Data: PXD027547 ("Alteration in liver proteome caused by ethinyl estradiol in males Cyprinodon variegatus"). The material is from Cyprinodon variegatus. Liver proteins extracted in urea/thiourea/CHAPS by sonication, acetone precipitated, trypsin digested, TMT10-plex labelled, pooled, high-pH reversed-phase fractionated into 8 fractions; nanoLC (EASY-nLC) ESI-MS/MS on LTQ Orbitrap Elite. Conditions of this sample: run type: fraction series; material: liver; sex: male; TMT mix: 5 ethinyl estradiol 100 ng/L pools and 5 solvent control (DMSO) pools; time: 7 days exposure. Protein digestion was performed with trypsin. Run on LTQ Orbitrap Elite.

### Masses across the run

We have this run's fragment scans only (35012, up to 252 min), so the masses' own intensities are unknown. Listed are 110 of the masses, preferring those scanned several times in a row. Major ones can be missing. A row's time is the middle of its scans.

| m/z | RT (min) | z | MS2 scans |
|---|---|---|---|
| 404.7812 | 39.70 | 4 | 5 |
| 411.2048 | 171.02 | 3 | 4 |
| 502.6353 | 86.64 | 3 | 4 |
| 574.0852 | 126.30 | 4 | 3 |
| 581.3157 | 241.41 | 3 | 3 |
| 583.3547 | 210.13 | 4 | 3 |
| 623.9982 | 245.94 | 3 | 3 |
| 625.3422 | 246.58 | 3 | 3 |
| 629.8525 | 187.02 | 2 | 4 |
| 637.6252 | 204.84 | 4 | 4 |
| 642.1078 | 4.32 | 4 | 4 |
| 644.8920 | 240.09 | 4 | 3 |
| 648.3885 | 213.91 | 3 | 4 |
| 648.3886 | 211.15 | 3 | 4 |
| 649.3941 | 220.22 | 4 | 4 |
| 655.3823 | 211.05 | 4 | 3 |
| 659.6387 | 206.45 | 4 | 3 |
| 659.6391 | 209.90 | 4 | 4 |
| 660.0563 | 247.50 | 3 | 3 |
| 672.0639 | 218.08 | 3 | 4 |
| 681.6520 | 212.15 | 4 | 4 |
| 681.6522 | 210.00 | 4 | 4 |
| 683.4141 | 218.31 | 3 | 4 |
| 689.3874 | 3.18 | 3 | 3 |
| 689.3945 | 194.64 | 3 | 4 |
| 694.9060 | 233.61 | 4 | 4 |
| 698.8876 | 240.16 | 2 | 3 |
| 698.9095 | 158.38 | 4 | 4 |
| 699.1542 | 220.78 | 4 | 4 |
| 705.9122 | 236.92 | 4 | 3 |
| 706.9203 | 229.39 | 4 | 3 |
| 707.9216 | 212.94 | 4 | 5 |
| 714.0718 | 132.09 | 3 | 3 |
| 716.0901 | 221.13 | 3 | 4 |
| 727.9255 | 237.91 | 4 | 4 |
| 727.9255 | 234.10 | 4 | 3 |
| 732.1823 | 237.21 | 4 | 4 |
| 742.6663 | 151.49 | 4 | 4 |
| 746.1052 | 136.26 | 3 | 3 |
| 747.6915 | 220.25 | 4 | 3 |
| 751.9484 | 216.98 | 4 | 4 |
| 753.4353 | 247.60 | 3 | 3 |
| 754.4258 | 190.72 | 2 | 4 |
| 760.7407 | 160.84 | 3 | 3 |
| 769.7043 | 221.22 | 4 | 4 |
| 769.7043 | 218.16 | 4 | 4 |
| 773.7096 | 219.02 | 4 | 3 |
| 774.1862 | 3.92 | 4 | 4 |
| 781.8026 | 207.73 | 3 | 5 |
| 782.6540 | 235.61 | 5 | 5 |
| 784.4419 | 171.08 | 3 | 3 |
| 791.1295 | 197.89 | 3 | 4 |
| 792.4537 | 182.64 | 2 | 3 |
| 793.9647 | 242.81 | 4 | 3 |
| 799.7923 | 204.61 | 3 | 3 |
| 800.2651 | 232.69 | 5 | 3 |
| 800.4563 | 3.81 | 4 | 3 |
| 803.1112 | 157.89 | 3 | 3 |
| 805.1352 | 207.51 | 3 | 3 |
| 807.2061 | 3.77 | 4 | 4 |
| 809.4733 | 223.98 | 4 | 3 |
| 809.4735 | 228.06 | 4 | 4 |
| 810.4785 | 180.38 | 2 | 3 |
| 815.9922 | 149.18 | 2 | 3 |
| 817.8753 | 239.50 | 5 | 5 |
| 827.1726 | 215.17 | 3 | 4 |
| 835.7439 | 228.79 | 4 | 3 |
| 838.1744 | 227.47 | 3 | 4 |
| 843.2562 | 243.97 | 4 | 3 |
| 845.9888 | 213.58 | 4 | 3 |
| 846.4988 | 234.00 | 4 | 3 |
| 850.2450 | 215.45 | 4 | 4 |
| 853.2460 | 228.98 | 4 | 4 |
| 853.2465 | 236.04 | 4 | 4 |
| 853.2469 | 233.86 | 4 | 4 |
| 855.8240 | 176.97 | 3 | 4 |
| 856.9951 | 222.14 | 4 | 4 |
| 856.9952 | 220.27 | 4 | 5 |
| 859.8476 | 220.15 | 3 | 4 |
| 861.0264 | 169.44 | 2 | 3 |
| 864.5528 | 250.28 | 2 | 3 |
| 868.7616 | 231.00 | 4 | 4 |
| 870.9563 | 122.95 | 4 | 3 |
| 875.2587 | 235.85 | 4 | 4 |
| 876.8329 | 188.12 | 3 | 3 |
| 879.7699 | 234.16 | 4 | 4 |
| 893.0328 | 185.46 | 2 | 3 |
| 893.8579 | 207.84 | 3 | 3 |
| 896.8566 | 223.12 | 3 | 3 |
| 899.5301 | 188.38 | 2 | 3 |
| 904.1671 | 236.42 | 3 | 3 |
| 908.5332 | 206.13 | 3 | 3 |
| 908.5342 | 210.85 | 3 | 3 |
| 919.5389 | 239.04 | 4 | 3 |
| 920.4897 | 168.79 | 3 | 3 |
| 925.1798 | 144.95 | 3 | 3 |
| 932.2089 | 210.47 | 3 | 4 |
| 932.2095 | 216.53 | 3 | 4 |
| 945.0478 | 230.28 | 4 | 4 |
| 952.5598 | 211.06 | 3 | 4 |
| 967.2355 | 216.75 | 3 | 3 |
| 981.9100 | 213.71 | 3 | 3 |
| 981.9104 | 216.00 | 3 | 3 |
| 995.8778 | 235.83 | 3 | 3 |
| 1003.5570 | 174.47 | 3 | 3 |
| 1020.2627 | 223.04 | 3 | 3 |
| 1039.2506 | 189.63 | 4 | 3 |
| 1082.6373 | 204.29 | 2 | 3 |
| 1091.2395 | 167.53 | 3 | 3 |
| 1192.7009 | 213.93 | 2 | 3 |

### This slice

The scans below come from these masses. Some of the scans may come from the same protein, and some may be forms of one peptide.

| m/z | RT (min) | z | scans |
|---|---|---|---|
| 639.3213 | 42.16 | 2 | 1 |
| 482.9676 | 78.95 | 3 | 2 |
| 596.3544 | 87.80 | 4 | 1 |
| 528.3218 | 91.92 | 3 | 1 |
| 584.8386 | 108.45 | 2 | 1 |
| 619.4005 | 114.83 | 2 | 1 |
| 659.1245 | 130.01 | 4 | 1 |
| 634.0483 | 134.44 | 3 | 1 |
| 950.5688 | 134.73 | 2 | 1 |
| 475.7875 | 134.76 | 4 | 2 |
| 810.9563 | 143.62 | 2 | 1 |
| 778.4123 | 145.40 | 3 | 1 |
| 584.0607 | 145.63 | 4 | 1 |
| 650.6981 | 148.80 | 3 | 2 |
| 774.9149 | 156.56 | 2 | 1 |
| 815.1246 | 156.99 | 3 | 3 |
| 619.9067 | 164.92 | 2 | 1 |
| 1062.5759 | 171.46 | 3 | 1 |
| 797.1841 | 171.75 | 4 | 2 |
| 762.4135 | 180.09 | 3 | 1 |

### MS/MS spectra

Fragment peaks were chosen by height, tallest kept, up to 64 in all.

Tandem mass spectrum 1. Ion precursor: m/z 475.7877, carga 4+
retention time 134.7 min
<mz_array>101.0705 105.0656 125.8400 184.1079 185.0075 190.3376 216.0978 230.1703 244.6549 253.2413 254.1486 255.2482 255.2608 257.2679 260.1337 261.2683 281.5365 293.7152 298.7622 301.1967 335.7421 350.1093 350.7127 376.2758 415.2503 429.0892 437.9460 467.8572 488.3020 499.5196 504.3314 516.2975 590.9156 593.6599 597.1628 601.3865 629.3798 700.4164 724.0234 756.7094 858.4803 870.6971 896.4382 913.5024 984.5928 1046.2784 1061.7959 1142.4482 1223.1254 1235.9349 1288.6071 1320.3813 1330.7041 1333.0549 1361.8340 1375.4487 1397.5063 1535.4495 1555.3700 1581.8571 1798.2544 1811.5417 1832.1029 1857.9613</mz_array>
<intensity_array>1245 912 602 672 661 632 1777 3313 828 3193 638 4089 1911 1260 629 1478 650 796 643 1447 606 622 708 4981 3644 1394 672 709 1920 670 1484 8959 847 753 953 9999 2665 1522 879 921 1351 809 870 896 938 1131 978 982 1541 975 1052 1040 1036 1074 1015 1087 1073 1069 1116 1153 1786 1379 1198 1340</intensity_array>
Best candidate: [TMT6plex]-ANTIASALSQIPQK[TMT6plex] (confidence 0.99)
Peak identities: 101.0705 = imm Q; 230.1703 = tag ion; 301.1967 = y3²⁺; 376.2758 = y1; 415.2503 = b2; 488.3020 = a3; 504.3314 = y2; 516.2975 = b3; 601.3865 = y3; 629.3798 = b4; 700.4164 = b5; 858.4803 = b7

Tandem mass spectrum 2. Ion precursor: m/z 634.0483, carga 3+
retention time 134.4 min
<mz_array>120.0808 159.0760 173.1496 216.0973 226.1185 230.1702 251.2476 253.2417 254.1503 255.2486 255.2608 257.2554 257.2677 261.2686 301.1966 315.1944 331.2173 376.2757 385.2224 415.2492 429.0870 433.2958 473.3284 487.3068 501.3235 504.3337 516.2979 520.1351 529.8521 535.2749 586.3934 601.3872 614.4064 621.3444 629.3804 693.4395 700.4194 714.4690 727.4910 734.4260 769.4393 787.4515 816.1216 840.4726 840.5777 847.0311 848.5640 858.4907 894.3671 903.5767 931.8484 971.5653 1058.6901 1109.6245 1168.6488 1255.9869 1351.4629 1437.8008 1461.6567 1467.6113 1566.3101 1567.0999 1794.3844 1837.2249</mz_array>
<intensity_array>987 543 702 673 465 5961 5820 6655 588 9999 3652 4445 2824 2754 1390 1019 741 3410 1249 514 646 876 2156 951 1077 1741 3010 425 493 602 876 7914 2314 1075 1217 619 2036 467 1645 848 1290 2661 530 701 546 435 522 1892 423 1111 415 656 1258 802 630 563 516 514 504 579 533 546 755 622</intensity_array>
The same neutral mass as scan 1, in a different charge state and at about the same time. The peaks in common include that scan's b3, b4, b5, b7, y1, y2, y3 and y3²⁺.
Best candidate: [TMT6plex]-ANTIASALSQIPQK[TMT6plex] (confidence 0.99)
Peak identities: 230.1702 = tag ion; 301.1966 = y3²⁺; 376.2757 = y1; 415.2492 = b2; 487.3068 = y2-NH3; 504.3337 = y2; 516.2979 = b3; 601.3872 = y3; 629.3804 = b4; 700.4194 = b5; 714.4690 = y4; 769.4393 = b6-H2O; 787.4515 = b6; 840.4726 = b7-H2O; 858.4907 = b7; 971.5653 = b8; 1168.6488 = b10-H2O

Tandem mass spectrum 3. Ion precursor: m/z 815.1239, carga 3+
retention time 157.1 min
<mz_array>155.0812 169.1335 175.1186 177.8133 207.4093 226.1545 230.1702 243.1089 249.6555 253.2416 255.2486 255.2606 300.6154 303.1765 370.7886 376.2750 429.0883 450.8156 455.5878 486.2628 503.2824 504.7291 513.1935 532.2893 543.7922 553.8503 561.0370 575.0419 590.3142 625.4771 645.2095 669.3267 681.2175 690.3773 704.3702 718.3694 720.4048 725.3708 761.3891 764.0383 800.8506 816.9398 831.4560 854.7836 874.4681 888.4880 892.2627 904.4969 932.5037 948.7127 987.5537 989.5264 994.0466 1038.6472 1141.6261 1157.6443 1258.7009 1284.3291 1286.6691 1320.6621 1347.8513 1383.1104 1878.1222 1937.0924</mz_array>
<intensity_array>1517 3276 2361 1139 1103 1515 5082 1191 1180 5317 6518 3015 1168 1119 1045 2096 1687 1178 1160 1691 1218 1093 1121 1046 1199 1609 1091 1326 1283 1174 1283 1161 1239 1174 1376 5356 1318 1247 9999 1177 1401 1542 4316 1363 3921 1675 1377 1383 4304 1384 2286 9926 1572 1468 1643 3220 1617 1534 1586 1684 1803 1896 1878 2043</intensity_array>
Best candidate: [TMT6plex]-LC[Carbamidomethyl]SQLTGPVTGLLIGQSSVQR (confidence 0.99)
Peak identities: 175.1186 = y1; 230.1702 = tag ion; 303.1765 = y2; 503.2824 = b2; 590.3142 = b3; 690.3773 = a4; 704.3702 = y6; 718.3694 = b4; 761.3891 = y7; 831.4560 = b5; 874.4681 = y8; 932.5037 = b6; 987.5537 = y9; 989.5264 = b7; 1157.6443 = y11; 1258.7009 = y12

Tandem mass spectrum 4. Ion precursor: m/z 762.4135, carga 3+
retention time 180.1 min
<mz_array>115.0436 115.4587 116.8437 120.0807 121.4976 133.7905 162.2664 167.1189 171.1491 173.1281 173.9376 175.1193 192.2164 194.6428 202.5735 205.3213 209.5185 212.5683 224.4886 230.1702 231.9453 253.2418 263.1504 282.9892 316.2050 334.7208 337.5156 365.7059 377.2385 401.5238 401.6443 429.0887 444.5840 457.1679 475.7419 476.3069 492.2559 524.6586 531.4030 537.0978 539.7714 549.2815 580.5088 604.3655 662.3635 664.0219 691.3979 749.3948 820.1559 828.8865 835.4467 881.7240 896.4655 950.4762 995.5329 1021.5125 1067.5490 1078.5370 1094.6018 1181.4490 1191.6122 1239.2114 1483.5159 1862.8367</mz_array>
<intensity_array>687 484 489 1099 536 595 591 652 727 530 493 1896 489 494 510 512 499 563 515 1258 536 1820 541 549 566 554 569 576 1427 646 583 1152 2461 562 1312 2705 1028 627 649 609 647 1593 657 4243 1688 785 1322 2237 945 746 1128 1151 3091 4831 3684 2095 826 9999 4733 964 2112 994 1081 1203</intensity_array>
Best candidate: [TMT6plex]-FVQSSGDAGIVVFSLGSMVR (confidence 0.99)
Peak identities: 120.0807 = imm F; 175.1193 = y1; 230.1702 = tag ion; 377.2385 = b1; 476.3069 = b2; 492.2559 = y4; 549.2815 = y5; 604.3655 = b3; 662.3635 = y6; 691.3979 = b4; 749.3948 = y7; 835.4467 = b6; 896.4655 = y8; 950.4762 = b7; 995.5329 = y9; 1021.5125 = b8; 1078.5370 = b9; 1094.6018 = y10; 1191.6122 = b10

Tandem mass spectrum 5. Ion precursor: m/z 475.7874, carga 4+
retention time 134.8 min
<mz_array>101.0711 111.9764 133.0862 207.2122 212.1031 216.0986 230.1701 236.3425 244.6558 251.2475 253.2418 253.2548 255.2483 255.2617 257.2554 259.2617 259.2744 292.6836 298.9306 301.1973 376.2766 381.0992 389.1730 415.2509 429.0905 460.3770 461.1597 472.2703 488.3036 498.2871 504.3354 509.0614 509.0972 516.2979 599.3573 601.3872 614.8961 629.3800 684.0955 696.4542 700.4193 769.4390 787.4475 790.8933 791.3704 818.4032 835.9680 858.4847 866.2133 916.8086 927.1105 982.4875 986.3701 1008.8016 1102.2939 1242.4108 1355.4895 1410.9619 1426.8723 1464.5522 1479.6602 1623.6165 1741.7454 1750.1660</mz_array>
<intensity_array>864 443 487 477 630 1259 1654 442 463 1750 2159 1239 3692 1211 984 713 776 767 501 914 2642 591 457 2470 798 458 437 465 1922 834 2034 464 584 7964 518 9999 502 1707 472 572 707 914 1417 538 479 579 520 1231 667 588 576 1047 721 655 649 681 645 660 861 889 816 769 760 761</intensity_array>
Same precursor as scan 1 and at about the same time. Recurring here: scan 1's b3, b4, b5, b7, y1, y2, y3 and y3²⁺.
Best candidate: [TMT6plex]-ANTIASALSQIPQK[TMT6plex] (confidence 0.99)
Peak identities: 101.0711 = imm Q; 216.0986 = int NT; 230.1701 = tag ion; 292.6836 = y3-NH3²⁺; 301.1973 = y3²⁺; 376.2766 = y1; 415.2509 = b2; 488.3036 = a3; 498.2871 = b3-H2O; 504.3354 = y2; 516.2979 = b3; 601.3872 = y3; 629.3800 = b4; 700.4193 = b5; 769.4390 = b6-H2O; 787.4475 = b6; 858.4847 = b7

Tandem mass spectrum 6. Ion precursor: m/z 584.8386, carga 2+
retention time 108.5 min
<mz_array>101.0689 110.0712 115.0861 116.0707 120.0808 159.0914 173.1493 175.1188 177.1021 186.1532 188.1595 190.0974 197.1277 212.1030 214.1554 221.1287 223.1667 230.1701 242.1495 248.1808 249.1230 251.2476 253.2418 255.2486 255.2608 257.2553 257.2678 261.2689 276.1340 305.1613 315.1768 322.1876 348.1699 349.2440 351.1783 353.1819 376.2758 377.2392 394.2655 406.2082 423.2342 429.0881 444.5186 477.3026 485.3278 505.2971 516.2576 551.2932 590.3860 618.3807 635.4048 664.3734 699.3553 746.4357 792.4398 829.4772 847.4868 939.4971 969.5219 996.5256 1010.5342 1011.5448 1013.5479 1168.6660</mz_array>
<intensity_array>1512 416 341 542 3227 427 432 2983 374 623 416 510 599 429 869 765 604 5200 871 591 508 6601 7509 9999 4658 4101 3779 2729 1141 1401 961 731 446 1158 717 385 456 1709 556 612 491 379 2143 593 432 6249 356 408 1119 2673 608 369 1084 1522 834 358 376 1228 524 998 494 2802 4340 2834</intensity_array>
Best candidate: [TMT6plex]-FQIQTFR (confidence 0.99)
Peak identities: 120.0808 = imm F; 175.1188 = y1; 230.1701 = tag ion; 305.1613 = y2-NH3; 322.1876 = y2; 349.2440 = a1; 377.2392 = b1; 406.2082 = y3-NH3; 423.2342 = y3; 477.3026 = a2; 505.2971 = b2; 551.2932 = y4; 590.3860 = a3; 618.3807 = b3; 664.3734 = y5; 746.4357 = b4; 792.4398 = y6; 829.4772 = b5-H2O; 847.4868 = b5; 1168.6660 = p

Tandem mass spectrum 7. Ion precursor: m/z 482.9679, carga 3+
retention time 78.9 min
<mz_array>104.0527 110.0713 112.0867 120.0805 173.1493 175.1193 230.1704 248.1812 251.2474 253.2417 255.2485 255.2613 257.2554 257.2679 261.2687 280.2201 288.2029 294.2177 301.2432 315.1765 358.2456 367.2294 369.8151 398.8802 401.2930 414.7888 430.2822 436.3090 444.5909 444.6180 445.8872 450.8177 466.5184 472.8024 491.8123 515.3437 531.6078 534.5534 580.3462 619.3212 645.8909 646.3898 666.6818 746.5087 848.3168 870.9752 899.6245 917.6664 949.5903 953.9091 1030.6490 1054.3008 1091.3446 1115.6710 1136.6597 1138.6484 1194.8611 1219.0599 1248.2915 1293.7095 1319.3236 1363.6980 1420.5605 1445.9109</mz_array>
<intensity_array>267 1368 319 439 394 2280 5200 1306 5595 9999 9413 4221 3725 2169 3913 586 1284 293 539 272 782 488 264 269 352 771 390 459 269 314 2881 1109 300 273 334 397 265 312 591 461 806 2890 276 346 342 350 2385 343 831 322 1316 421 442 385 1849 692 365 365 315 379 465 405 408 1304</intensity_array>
Best candidate: [TMT6plex]-K[TMT6plex]QLAMEIR (confidence 0.90)
Peak identities: 104.0527 = imm M; 112.0867 = imm R-NH3; 175.1193 = y1; 230.1704 = tag ion; 288.2029 = y2; 294.2177 = b1²⁺; 358.2456 = b2²⁺; 414.7888 = b3²⁺; 580.3462 = b6²⁺; 619.3212 = y5; 1030.6490 = b5

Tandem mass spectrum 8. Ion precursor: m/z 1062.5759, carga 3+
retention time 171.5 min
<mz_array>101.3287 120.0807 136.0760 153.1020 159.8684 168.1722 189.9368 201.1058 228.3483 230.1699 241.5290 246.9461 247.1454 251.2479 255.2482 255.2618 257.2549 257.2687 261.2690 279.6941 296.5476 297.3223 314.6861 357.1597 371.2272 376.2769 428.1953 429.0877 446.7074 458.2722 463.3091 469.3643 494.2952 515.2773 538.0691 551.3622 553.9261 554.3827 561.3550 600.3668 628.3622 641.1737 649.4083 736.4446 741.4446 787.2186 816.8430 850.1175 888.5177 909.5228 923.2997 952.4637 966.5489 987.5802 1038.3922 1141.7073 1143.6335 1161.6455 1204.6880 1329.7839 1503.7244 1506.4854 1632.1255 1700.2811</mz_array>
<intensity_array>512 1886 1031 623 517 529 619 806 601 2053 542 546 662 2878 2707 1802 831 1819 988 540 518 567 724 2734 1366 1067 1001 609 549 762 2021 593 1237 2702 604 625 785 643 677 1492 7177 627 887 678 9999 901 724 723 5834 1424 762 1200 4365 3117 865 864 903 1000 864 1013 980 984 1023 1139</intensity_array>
Best candidate: [TMT6plex]-GGGNIIFVSSVAGYQPMQALGPYSVSK[TMT6plex] (confidence 0.90)
Peak identities: 120.0807 = imm F; 136.0760 = imm Y; 230.1699 = tag ion; 247.1454 = int FV; 357.1597 = int QPM; 376.2769 = y1; 428.1953 = int PMQA; 463.3091 = y2; 515.2773 = b4; 600.3668 = a5; 628.3622 = b5; 649.4083 = y4; 741.4446 = b6; 888.5177 = b7; 909.5228 = y6; 966.5489 = y7; 987.5802 = b8; 1143.6335 = b10-H2O; 1161.6455 = b10

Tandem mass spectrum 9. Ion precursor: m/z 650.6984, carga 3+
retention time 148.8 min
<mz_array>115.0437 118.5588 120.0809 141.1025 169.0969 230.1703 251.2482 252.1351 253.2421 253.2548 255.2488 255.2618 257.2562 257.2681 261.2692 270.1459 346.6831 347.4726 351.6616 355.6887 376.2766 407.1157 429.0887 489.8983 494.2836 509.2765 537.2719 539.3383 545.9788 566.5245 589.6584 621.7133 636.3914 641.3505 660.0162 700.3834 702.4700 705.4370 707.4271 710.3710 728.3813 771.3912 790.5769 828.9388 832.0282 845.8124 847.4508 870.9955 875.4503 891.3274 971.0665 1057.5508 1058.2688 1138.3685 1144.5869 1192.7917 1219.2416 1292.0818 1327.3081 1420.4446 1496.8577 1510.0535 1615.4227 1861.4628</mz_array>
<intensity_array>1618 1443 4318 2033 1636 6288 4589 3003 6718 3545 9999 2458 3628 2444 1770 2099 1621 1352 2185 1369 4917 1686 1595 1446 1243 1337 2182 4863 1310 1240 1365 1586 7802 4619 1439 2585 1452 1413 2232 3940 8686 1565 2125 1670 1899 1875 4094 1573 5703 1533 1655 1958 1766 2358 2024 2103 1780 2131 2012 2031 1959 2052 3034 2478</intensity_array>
Best candidate: [TMT6plex]-TYFSFPATVAPYK[TMT6plex] (confidence 0.99)
Peak identities: 120.0809 = imm F; 230.1703 = tag ion; 252.1351 = int PAT-H2O; 270.1459 = int PAT; 376.2766 = y1; 494.2836 = b2; 539.3383 = y2; 636.3914 = y3; 641.3505 = b3; 700.3834 = a4; 707.4271 = y4; 710.3710 = b4-H2O; 728.3813 = b4; 847.4508 = a5; 875.4503 = b5; 1144.5869 = b8

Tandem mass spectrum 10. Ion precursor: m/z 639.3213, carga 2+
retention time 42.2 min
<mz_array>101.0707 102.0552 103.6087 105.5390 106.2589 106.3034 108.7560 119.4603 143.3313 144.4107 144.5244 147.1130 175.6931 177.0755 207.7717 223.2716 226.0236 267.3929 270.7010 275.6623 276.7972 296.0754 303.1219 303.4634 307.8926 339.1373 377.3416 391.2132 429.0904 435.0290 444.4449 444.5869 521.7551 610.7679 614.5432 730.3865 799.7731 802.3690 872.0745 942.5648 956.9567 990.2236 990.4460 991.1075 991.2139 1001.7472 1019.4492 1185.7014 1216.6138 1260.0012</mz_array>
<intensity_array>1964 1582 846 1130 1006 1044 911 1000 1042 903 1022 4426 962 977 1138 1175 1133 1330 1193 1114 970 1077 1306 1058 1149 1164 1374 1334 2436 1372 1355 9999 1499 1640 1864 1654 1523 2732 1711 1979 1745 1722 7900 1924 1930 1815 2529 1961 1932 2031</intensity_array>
Best candidate: unidentified

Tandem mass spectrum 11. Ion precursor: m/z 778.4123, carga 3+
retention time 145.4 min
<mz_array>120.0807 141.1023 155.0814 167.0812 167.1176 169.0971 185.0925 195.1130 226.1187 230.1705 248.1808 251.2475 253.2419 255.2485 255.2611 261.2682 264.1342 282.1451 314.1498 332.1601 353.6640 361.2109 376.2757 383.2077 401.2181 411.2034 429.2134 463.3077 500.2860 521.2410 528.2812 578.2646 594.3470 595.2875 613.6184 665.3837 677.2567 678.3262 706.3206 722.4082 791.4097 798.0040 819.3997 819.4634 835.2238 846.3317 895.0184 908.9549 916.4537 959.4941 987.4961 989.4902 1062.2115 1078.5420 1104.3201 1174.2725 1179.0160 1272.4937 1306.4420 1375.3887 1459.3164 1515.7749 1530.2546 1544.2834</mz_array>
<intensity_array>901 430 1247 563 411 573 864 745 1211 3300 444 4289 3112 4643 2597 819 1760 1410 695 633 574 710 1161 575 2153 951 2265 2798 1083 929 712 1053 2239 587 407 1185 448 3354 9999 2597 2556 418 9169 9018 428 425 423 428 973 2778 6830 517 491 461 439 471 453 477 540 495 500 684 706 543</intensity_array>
Best candidate: [TMT6plex]-MC[Carbamidomethyl]GQLPAPPSFVPGAMSK[TMT6plex] (confidence 0.99)
Peak identities: 120.0807 = imm F; 141.1023 = int PA-CO; 155.0814 = int PG; 167.0812 = int PS-H2O; 167.1176 = int PP-CO; 169.0971 = int PA; 185.0925 = int PS; 195.1130 = int PP; 226.1187 = int PGA; 230.1705 = tag ion; 264.1342 = int PPS-H2O; 282.1451 = int PPS; 314.1498 = int PSF-H2O; 332.1601 = int PSF; 361.2109 = b1; 376.2757 = y1; 401.2181 = int FVPG; 429.2134 = int PPSF; 463.3077 = y2; 521.2410 = b2; 528.2812 = int PPSFV; 578.2646 = b3; 594.3470 = y3; 665.3837 = y4; 678.3262 = a4; 706.3206 = b4; 722.4082 = y5; 791.4097 = a5; 819.3997 = b5; 819.4634 = y6; 916.4537 = b6; 959.4941 = a7; 987.4961 = b7

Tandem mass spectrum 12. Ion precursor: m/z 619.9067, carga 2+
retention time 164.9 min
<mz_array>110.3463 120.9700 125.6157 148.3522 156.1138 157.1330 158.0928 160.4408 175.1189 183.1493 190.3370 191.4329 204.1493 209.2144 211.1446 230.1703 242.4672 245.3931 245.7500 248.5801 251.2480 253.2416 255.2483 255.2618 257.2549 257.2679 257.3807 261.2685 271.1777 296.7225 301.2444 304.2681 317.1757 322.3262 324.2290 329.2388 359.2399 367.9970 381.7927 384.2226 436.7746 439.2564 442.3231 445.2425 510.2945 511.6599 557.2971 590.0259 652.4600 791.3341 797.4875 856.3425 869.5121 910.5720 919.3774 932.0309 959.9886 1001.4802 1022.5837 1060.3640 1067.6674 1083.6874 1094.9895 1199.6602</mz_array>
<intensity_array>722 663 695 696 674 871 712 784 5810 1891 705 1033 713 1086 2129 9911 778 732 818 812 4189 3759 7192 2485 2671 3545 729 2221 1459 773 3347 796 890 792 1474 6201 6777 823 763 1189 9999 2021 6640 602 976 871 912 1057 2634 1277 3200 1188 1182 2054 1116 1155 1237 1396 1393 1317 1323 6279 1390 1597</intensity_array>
Best candidate: [TMT6plex]-VLPLLDALR (confidence 0.70)
Peak identities: 158.0928 = y1-NH3; 175.1189 = y1; 230.1703 = tag ion; 271.1777 = y2-NH3; 301.2444 = a1; 324.2290 = int LPL; 329.2388 = b1; 359.2399 = y3; 439.2564 = int PLLD; 442.3231 = b2; 510.2945 = int PLLDA; 652.4600 = b4; 797.4875 = y7; 910.5720 = y8

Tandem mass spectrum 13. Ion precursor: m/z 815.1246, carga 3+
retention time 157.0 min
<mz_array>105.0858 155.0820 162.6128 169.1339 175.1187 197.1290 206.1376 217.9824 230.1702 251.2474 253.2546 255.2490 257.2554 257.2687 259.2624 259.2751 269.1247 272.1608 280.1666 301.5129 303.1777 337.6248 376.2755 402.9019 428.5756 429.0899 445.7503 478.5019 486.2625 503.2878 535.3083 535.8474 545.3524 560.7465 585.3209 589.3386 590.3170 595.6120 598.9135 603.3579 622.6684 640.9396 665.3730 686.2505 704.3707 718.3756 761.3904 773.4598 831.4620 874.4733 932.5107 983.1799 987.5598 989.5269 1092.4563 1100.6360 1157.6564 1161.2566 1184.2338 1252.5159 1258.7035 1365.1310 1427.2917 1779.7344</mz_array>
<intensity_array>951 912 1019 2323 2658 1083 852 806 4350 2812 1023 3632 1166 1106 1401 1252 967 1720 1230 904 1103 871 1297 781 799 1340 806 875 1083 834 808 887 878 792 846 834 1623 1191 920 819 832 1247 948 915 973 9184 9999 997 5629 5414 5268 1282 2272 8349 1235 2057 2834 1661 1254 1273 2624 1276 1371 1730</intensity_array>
The same precursor as scan 3 and at about the same time. Recurring here: that scan's y1, y2, y6, y7, y8, y9, y11 and y12.
Best candidate: [TMT6plex]-LC[Carbamidomethyl]SQLTGPVTGLLIGQSSVQR (confidence 0.99)
Peak identities: 155.0820 = int GP; 169.1339 = int PV-CO; 175.1187 = y1; 197.1290 = int PV; 230.1702 = tag ion; 272.1608 = int LTG; 303.1777 = y2; 503.2878 = b2; 590.3170 = b3; 704.3707 = y6; 718.3756 = b4; 761.3904 = y7; 831.4620 = b5; 874.4733 = y8; 932.5107 = b6; 987.5598 = y9; 989.5269 = b7; 1100.6360 = y10; 1157.6564 = y11; 1258.7035 = y12

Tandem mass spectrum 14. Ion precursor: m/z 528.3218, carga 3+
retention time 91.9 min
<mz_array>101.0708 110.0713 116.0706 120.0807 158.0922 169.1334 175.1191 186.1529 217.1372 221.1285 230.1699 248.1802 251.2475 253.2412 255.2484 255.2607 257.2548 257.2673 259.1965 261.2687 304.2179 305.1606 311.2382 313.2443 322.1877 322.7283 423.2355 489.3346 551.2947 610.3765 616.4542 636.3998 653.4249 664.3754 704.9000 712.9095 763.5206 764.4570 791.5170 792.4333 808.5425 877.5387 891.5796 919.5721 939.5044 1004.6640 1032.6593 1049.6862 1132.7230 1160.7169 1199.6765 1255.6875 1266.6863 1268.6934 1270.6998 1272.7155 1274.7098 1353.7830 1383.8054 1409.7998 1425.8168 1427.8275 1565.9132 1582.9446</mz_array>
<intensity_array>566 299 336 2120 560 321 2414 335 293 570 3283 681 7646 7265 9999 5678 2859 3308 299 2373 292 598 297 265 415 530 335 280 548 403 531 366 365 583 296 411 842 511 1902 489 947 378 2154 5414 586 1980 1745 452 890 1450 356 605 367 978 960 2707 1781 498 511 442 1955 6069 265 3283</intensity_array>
Against scan 6, this peptide measures about 414.28 Da heavier. Shared peaks include scan 6's y1, y2, y3, y4, y5 and y6. Moved by the same mass: scan 6's b1 to 791.5170 (b3 here), b2 to 919.5721 (b4 here), b3 to 1032.6593 (b5 here), b4 to 1160.7169 (b6 here).
Best candidate: [TMT6plex]-GK[TMT6plex]FQIQTFR (confidence 0.99)
Peak identities: 101.0708 = imm Q; 120.0807 = imm F; 158.0922 = y1-NH3; 175.1191 = y1; 230.1699 = tag ion; 259.1965 = a1; 305.1606 = y2-NH3; 322.1877 = y2; 322.7283 = b2²⁺; 423.2355 = y3; 551.2947 = y4; 616.4542 = a2; 664.3754 = y5; 763.5206 = a3; 791.5170 = b3; 792.4333 = y6; 891.5796 = a4; 919.5721 = b4; 939.5044 = y7; 1004.6640 = a5; 1032.6593 = b5; 1132.7230 = a6; 1160.7169 = b6; 1582.9446 = p

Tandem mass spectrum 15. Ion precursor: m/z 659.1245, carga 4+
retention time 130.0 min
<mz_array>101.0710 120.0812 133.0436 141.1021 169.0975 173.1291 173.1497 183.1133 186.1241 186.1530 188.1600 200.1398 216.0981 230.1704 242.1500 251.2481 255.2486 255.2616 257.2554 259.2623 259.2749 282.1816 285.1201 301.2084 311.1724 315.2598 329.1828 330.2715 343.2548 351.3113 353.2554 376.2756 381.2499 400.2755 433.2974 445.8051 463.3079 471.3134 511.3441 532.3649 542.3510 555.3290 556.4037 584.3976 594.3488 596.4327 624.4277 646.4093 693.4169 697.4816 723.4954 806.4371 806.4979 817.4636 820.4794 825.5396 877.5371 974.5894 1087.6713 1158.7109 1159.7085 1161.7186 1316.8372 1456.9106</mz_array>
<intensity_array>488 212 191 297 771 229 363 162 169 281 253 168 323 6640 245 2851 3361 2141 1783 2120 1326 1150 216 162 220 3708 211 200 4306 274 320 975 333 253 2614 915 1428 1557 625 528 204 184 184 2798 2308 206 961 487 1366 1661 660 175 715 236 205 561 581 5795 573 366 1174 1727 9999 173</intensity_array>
Best candidate: [TMT6plex]-AVALLQSQSIQVTGTTC[Carbamidomethyl]NVGK[TMT6plex] (confidence 0.99)
Peak identities: 101.0710 = imm Q; 133.0436 = imm C(cam); 230.1704 = tag ion; 301.2084 = b1; 376.2756 = y1; 400.2755 = b2; 433.2974 = y2; 471.3134 = b3; 532.3649 = y3; 556.4037 = a4; 584.3976 = b4; 646.4093 = y4; 697.4816 = b5; 806.4371 = y5; 825.5396 = b6

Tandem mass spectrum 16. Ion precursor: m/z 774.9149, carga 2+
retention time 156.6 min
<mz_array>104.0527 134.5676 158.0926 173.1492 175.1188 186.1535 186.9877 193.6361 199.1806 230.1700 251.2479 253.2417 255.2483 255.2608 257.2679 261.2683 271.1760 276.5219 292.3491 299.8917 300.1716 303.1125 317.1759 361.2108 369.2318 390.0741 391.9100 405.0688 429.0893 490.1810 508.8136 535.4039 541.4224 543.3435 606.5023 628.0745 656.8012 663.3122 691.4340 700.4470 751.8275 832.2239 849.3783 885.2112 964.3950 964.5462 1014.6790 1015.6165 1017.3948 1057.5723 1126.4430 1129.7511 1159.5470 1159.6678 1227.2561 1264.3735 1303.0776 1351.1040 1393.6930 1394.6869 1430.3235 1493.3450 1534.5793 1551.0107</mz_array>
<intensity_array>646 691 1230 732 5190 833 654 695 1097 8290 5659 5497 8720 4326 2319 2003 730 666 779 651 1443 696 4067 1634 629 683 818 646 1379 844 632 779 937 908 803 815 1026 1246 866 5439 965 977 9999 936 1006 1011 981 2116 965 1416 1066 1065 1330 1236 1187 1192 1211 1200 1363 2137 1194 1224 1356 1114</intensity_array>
Best candidate: [TMT6plex]-MMGNADIWLLR (confidence 0.98)
Peak identities: 104.0527 = imm M; 158.0926 = y1-NH3; 175.1188 = y1; 230.1700 = tag ion; 271.1760 = y2-NH3; 303.1125 = int MGN; 361.2108 = b1; 663.3122 = b4; 700.4470 = y5; 849.3783 = b6; 1057.5723 = y9

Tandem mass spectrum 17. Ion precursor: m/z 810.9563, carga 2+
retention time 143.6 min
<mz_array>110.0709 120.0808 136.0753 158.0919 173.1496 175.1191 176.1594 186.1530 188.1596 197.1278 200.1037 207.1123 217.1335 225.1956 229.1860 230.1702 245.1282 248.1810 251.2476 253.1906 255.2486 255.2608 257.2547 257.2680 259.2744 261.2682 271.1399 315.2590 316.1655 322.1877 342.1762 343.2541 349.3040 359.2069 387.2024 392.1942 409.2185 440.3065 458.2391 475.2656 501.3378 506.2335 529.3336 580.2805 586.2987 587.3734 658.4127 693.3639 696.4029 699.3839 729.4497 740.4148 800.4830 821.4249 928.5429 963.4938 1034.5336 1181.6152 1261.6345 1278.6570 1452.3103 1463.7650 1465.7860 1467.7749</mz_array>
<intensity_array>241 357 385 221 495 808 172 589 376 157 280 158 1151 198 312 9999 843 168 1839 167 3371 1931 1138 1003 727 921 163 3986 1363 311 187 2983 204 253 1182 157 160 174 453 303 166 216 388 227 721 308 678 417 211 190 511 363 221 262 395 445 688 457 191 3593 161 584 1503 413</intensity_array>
Best candidate: [TMT6plex]-LPFAAAQIGNSFR (confidence 0.99)
Peak identities: 120.0808 = imm F; 158.0919 = y1-NH3; 175.1191 = y1; 230.1702 = tag ion; 271.1399 = int AAQ; 315.2590 = a1; 316.1655 = int PFA; 322.1877 = y2; 342.1762 = int AAAQ; 343.2541 = b1; 387.2024 = int PFAA; 392.1942 = y3-NH3; 409.2185 = y3; 440.3065 = b2; 458.2391 = int PFAAA; 506.2335 = y4-NH3; 580.2805 = y5; 586.2987 = int PFAAAQ; 587.3734 = b3; 658.4127 = b4; 693.3639 = y6; 729.4497 = b5; 800.4830 = b6; 821.4249 = y7; 928.5429 = b7; 963.4938 = y9; 1034.5336 = y10; 1181.6152 = y11; 1261.6345 = y12-NH3; 1278.6570 = y12

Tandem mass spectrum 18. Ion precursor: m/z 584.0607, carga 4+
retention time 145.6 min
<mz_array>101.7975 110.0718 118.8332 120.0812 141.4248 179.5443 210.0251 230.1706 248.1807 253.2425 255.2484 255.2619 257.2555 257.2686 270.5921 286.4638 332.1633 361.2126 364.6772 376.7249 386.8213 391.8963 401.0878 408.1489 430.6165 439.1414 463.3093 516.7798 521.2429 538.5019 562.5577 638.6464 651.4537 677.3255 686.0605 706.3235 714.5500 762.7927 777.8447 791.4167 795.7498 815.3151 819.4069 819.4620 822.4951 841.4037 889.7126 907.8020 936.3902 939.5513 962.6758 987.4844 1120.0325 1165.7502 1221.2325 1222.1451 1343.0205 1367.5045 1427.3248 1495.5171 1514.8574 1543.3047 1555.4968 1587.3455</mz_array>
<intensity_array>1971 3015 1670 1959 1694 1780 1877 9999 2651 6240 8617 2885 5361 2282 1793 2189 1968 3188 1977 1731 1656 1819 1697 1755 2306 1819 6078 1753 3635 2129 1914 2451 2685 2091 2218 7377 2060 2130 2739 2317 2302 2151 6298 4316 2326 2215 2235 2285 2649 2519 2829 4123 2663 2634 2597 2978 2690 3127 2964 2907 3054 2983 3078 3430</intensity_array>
Same neutral mass as scan 11, at another charge and at about the same time. The peaks in common include that scan's b1, b2, b4, b5, y2 and y6.
Best candidate: [TMT6plex]-MC[Carbamidomethyl]GQLPAPPSFVPGAMSK[TMT6plex] (confidence 0.90)
Peak identities: 120.0812 = imm F; 230.1706 = tag ion; 361.2126 = b1; 463.3093 = y2; 521.2429 = b2; 706.3235 = b4; 791.4167 = a5; 819.4069 = b5; 819.4620 = y6

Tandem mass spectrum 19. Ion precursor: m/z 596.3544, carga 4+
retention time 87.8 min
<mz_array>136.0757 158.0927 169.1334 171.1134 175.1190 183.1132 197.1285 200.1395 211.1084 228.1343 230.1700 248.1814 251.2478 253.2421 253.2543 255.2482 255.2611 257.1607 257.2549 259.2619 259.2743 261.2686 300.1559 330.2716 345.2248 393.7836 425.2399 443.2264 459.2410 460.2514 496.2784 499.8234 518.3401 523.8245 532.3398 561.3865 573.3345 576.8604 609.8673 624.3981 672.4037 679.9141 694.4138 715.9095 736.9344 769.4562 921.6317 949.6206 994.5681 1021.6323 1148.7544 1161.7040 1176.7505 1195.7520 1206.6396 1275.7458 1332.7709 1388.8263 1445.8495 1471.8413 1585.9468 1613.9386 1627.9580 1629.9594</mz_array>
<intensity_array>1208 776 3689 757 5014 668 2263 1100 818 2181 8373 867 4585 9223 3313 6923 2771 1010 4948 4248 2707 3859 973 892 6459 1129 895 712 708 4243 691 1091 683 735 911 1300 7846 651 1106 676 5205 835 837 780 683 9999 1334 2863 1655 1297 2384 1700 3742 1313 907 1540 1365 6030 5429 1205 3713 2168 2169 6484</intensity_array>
Best candidate: LNYAK[TMT6plex]K[TMT6plex]PDGPAPVIDAVR (confidence 0.99)
Peak identities: 136.0757 = imm Y; 158.0927 = y1-NH3; 175.1190 = y1; 200.1395 = a2; 211.1084 = b2-NH3; 228.1343 = b2; 230.1700 = tag ion; 257.1607 = y2-NH3; 300.1559 = int IDA; 345.2248 = y3; 425.2399 = int PVID; 443.2264 = y4-NH3; 460.2514 = y4; 496.2784 = int PVIDA; 573.3345 = y5; 672.4037 = y6; 769.4562 = y7; 949.6206 = int YAK[TMT6plex]K[TMT6plex]; 994.5681 = y10; 1148.7544 = a6; 1176.7505 = b6; 1206.6396 = y12; 1388.8263 = b8; 1445.8495 = b9; 1585.9468 = a11; 1613.9386 = b11

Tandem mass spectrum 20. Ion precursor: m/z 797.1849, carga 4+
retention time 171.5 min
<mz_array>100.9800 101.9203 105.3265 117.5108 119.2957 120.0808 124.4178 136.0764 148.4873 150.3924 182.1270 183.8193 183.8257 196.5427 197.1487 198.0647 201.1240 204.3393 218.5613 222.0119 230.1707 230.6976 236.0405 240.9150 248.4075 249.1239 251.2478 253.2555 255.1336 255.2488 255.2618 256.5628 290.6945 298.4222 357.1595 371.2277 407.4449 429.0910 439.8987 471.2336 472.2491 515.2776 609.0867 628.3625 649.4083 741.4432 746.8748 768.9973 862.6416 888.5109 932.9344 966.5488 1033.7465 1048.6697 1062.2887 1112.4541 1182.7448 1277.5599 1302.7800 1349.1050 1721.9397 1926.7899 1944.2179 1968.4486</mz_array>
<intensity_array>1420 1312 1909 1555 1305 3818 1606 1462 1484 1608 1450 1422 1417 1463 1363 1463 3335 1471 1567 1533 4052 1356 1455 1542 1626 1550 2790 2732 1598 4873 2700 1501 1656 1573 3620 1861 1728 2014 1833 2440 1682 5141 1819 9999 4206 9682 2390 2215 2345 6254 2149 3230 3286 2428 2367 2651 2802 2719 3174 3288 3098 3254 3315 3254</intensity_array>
Same neutral mass as scan 8, in a different charge state and at about the same time. Shared peaks include scan 8's b4, b5, b6, b7, y4 and y7.
Best candidate: [TMT6plex]-GGGNIIFVSSVAGYQPMQALGPYSVSK[TMT6plex] (confidence 0.60)
Peak identities: 120.0808 = imm F; 136.0764 = imm Y; 230.1707 = tag ion; 357.1595 = int QPM; 515.2776 = b4; 628.3625 = b5; 649.4083 = y4; 741.4432 = b6; 888.5109 = b7; 966.5488 = y7

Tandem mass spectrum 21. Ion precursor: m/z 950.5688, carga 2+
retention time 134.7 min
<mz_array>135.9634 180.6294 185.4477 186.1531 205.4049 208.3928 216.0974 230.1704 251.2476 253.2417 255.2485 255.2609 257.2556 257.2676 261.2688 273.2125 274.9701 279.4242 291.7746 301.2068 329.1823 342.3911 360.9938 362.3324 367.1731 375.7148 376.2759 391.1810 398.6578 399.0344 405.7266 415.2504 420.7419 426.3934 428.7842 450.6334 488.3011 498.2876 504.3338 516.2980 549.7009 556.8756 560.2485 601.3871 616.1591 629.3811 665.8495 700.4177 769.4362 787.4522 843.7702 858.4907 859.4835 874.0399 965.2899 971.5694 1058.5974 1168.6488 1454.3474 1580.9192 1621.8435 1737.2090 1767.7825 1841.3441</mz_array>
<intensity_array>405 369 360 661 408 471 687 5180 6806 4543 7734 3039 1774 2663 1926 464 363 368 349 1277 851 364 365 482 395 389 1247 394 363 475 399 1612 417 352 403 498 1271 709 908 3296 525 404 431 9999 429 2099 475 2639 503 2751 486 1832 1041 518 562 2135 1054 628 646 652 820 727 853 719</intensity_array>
Same neutral mass as scan 2, at another charge and at about the same time. Shared peaks include that scan's b4, b5, b6, b7, b8, y1, y2 and y3.
Best candidate: [TMT6plex]-ANTIASALSQIPQK[TMT6plex] (confidence 0.99)
Peak identities: 230.1704 = tag ion; 273.2125 = a1; 301.2068 = b1; 329.1823 = int NTI; 376.2759 = y1; 415.2504 = b2; 488.3011 = a3; 498.2876 = b3-H2O; 504.3338 = y2; 516.2980 = b3; 601.3871 = y3; 629.3811 = b4; 700.4177 = b5; 769.4362 = b6-H2O; 787.4522 = b6; 858.4907 = b7; 971.5694 = b8; 1058.5974 = b9; 1168.6488 = b10-H2O

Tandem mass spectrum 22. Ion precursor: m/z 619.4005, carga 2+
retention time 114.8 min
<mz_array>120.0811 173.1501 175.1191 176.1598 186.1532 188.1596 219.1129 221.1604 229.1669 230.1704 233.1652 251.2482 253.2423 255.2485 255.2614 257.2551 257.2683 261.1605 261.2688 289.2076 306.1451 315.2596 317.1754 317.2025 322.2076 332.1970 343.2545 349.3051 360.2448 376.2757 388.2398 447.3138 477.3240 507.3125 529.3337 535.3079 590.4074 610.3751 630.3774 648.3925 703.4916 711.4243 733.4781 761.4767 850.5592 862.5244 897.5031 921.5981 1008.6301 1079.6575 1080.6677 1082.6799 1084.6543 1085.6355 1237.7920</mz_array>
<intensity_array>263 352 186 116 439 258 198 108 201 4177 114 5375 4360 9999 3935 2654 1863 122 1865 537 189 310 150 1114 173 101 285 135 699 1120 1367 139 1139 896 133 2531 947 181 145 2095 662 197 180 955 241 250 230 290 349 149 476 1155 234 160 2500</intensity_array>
Best candidate: [TMT6plex]-SAFLLTK[TMT6plex] (confidence 0.98)
Peak identities: 120.0811 = imm F; 230.1704 = tag ion; 289.2076 = a1; 317.2025 = b1; 332.1970 = int AFL; 360.2448 = a2; 376.2757 = y1; 388.2398 = b2; 477.3240 = y2; 507.3125 = a3; 535.3079 = b3; 590.4074 = y3; 630.3774 = b4-H2O; 648.3925 = b4; 703.4916 = y4; 733.4781 = a5; 761.4767 = b5; 850.5592 = y5; 862.5244 = b6; 921.5981 = y6; 1237.7920 = p

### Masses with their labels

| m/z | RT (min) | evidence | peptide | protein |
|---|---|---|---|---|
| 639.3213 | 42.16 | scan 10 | unknown | - |
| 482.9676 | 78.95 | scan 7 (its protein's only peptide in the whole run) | [TMT6plex]-K[TMT6plex]QLAMEIR | CD209 antigen-like protein A (A0A3Q2G6W0) (rests on one peptide) |
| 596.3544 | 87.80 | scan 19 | LNYAK[TMT6plex]K[TMT6plex]PDGPAPVIDAVR | Large ribosomal subunit protein uL15 (A0A3Q2D335) |
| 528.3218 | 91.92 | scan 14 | [TMT6plex]-GK[TMT6plex]FQIQTFR | Phosphatidylethanolamine binding protein 1 (A0A3Q2D9X0) |
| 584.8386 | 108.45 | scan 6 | [TMT6plex]-FQIQTFR | Phosphatidylethanolamine binding protein 1 (A0A3Q2D9X0) |
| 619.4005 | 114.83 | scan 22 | [TMT6plex]-SAFLLTK[TMT6plex] | Dehydrogenase/reductase (SDR family) member 4 (A0A3Q2DZ99) |
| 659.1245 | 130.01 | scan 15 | [TMT6plex]-AVALLQSQSIQVTGTTC[Carbamidomethyl]NVGK[TMT6plex] | Dehydrogenase/reductase (SDR family) member 4 (A0A3Q2DZ99) |
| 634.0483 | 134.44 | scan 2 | [TMT6plex]-ANTIASALSQIPQK[TMT6plex] | UDP-glucuronosyltransferase (A0A3Q2E862) |
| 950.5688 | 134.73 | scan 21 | [TMT6plex]-ANTIASALSQIPQK[TMT6plex] | UDP-glucuronosyltransferase (A0A3Q2E862) |
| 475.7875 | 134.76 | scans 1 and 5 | [TMT6plex]-ANTIASALSQIPQK[TMT6plex] | UDP-glucuronosyltransferase (A0A3Q2E862) |
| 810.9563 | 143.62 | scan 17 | [TMT6plex]-LPFAAAQIGNSFR | Glycine--tRNA ligase (A0A3Q2CK21) |
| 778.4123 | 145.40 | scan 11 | [TMT6plex]-MC[Carbamidomethyl]GQLPAPPSFVPGAMSK[TMT6plex] | UDP-glucuronosyltransferase (A0A3Q2E862) |
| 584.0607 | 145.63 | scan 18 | [TMT6plex]-MC[Carbamidomethyl]GQLPAPPSFVPGAMSK[TMT6plex] | UDP-glucuronosyltransferase (A0A3Q2E862) |
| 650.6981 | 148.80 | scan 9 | [TMT6plex]-TYFSFPATVAPYK[TMT6plex] | Glycine--tRNA ligase (A0A3Q2CK21) |
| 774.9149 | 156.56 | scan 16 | [TMT6plex]-MMGNADIWLLR | UDP-glucuronosyltransferase (A0A3Q2E862) |
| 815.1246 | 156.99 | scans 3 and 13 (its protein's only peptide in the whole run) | [TMT6plex]-LC[Carbamidomethyl]SQLTGPVTGLLIGQSSVQR | Protein odr-4 homolog (A0A3Q2EBJ9) (rests on one peptide) |
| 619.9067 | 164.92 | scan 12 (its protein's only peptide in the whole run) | [TMT6plex]-VLPLLDALR (uncertain) | Chitobiosyldiphosphodolichol beta-mannosyltransferase (A0A3Q2CF49), if the peptide is right (rests on one peptide) |
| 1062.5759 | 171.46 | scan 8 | [TMT6plex]-GGGNIIFVSSVAGYQPMQALGPYSVSK[TMT6plex] | Dehydrogenase/reductase (SDR family) member 4 (A0A3Q2DZ99) |
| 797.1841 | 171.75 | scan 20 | [TMT6plex]-GGGNIIFVSSVAGYQPMQALGPYSVSK[TMT6plex] (uncertain) | Dehydrogenase/reductase (SDR family) member 4 (A0A3Q2DZ99), if the peptide is right |
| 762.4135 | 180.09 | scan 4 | [TMT6plex]-FVQSSGDAGIVVFSLGSMVR | UDP-glucuronosyltransferase (A0A3Q2E862) |

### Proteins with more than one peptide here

- Scans 1, 2, 4, 5, 11, 16, 18 and 21: 4 peptides of UDP-glucuronosyltransferase (A0A3Q2E862). These scans cover residues 146-163, 212-222, 258-277 and 284-297 of its 493 residues.
- Scans 6 and 14: 2 peptides of Phosphatidylethanolamine binding protein 1 (A0A3Q2D9X0). These scans cover residues 147-155 of its 187 residues.
- Scans 8, 15 and 22: 3 peptides of Dehydrogenase/reductase (SDR family) member 4 (A0A3Q2DZ99). These scans cover residues 72-92, 144-150 and 160-186 of its 278 residues. Scan 20 may belong here too.
- Scans 9 and 17: 2 peptides of Glycine--tRNA ligase (A0A3Q2CK21). These scans cover residues 331-343 and 615-627 of its 751 residues.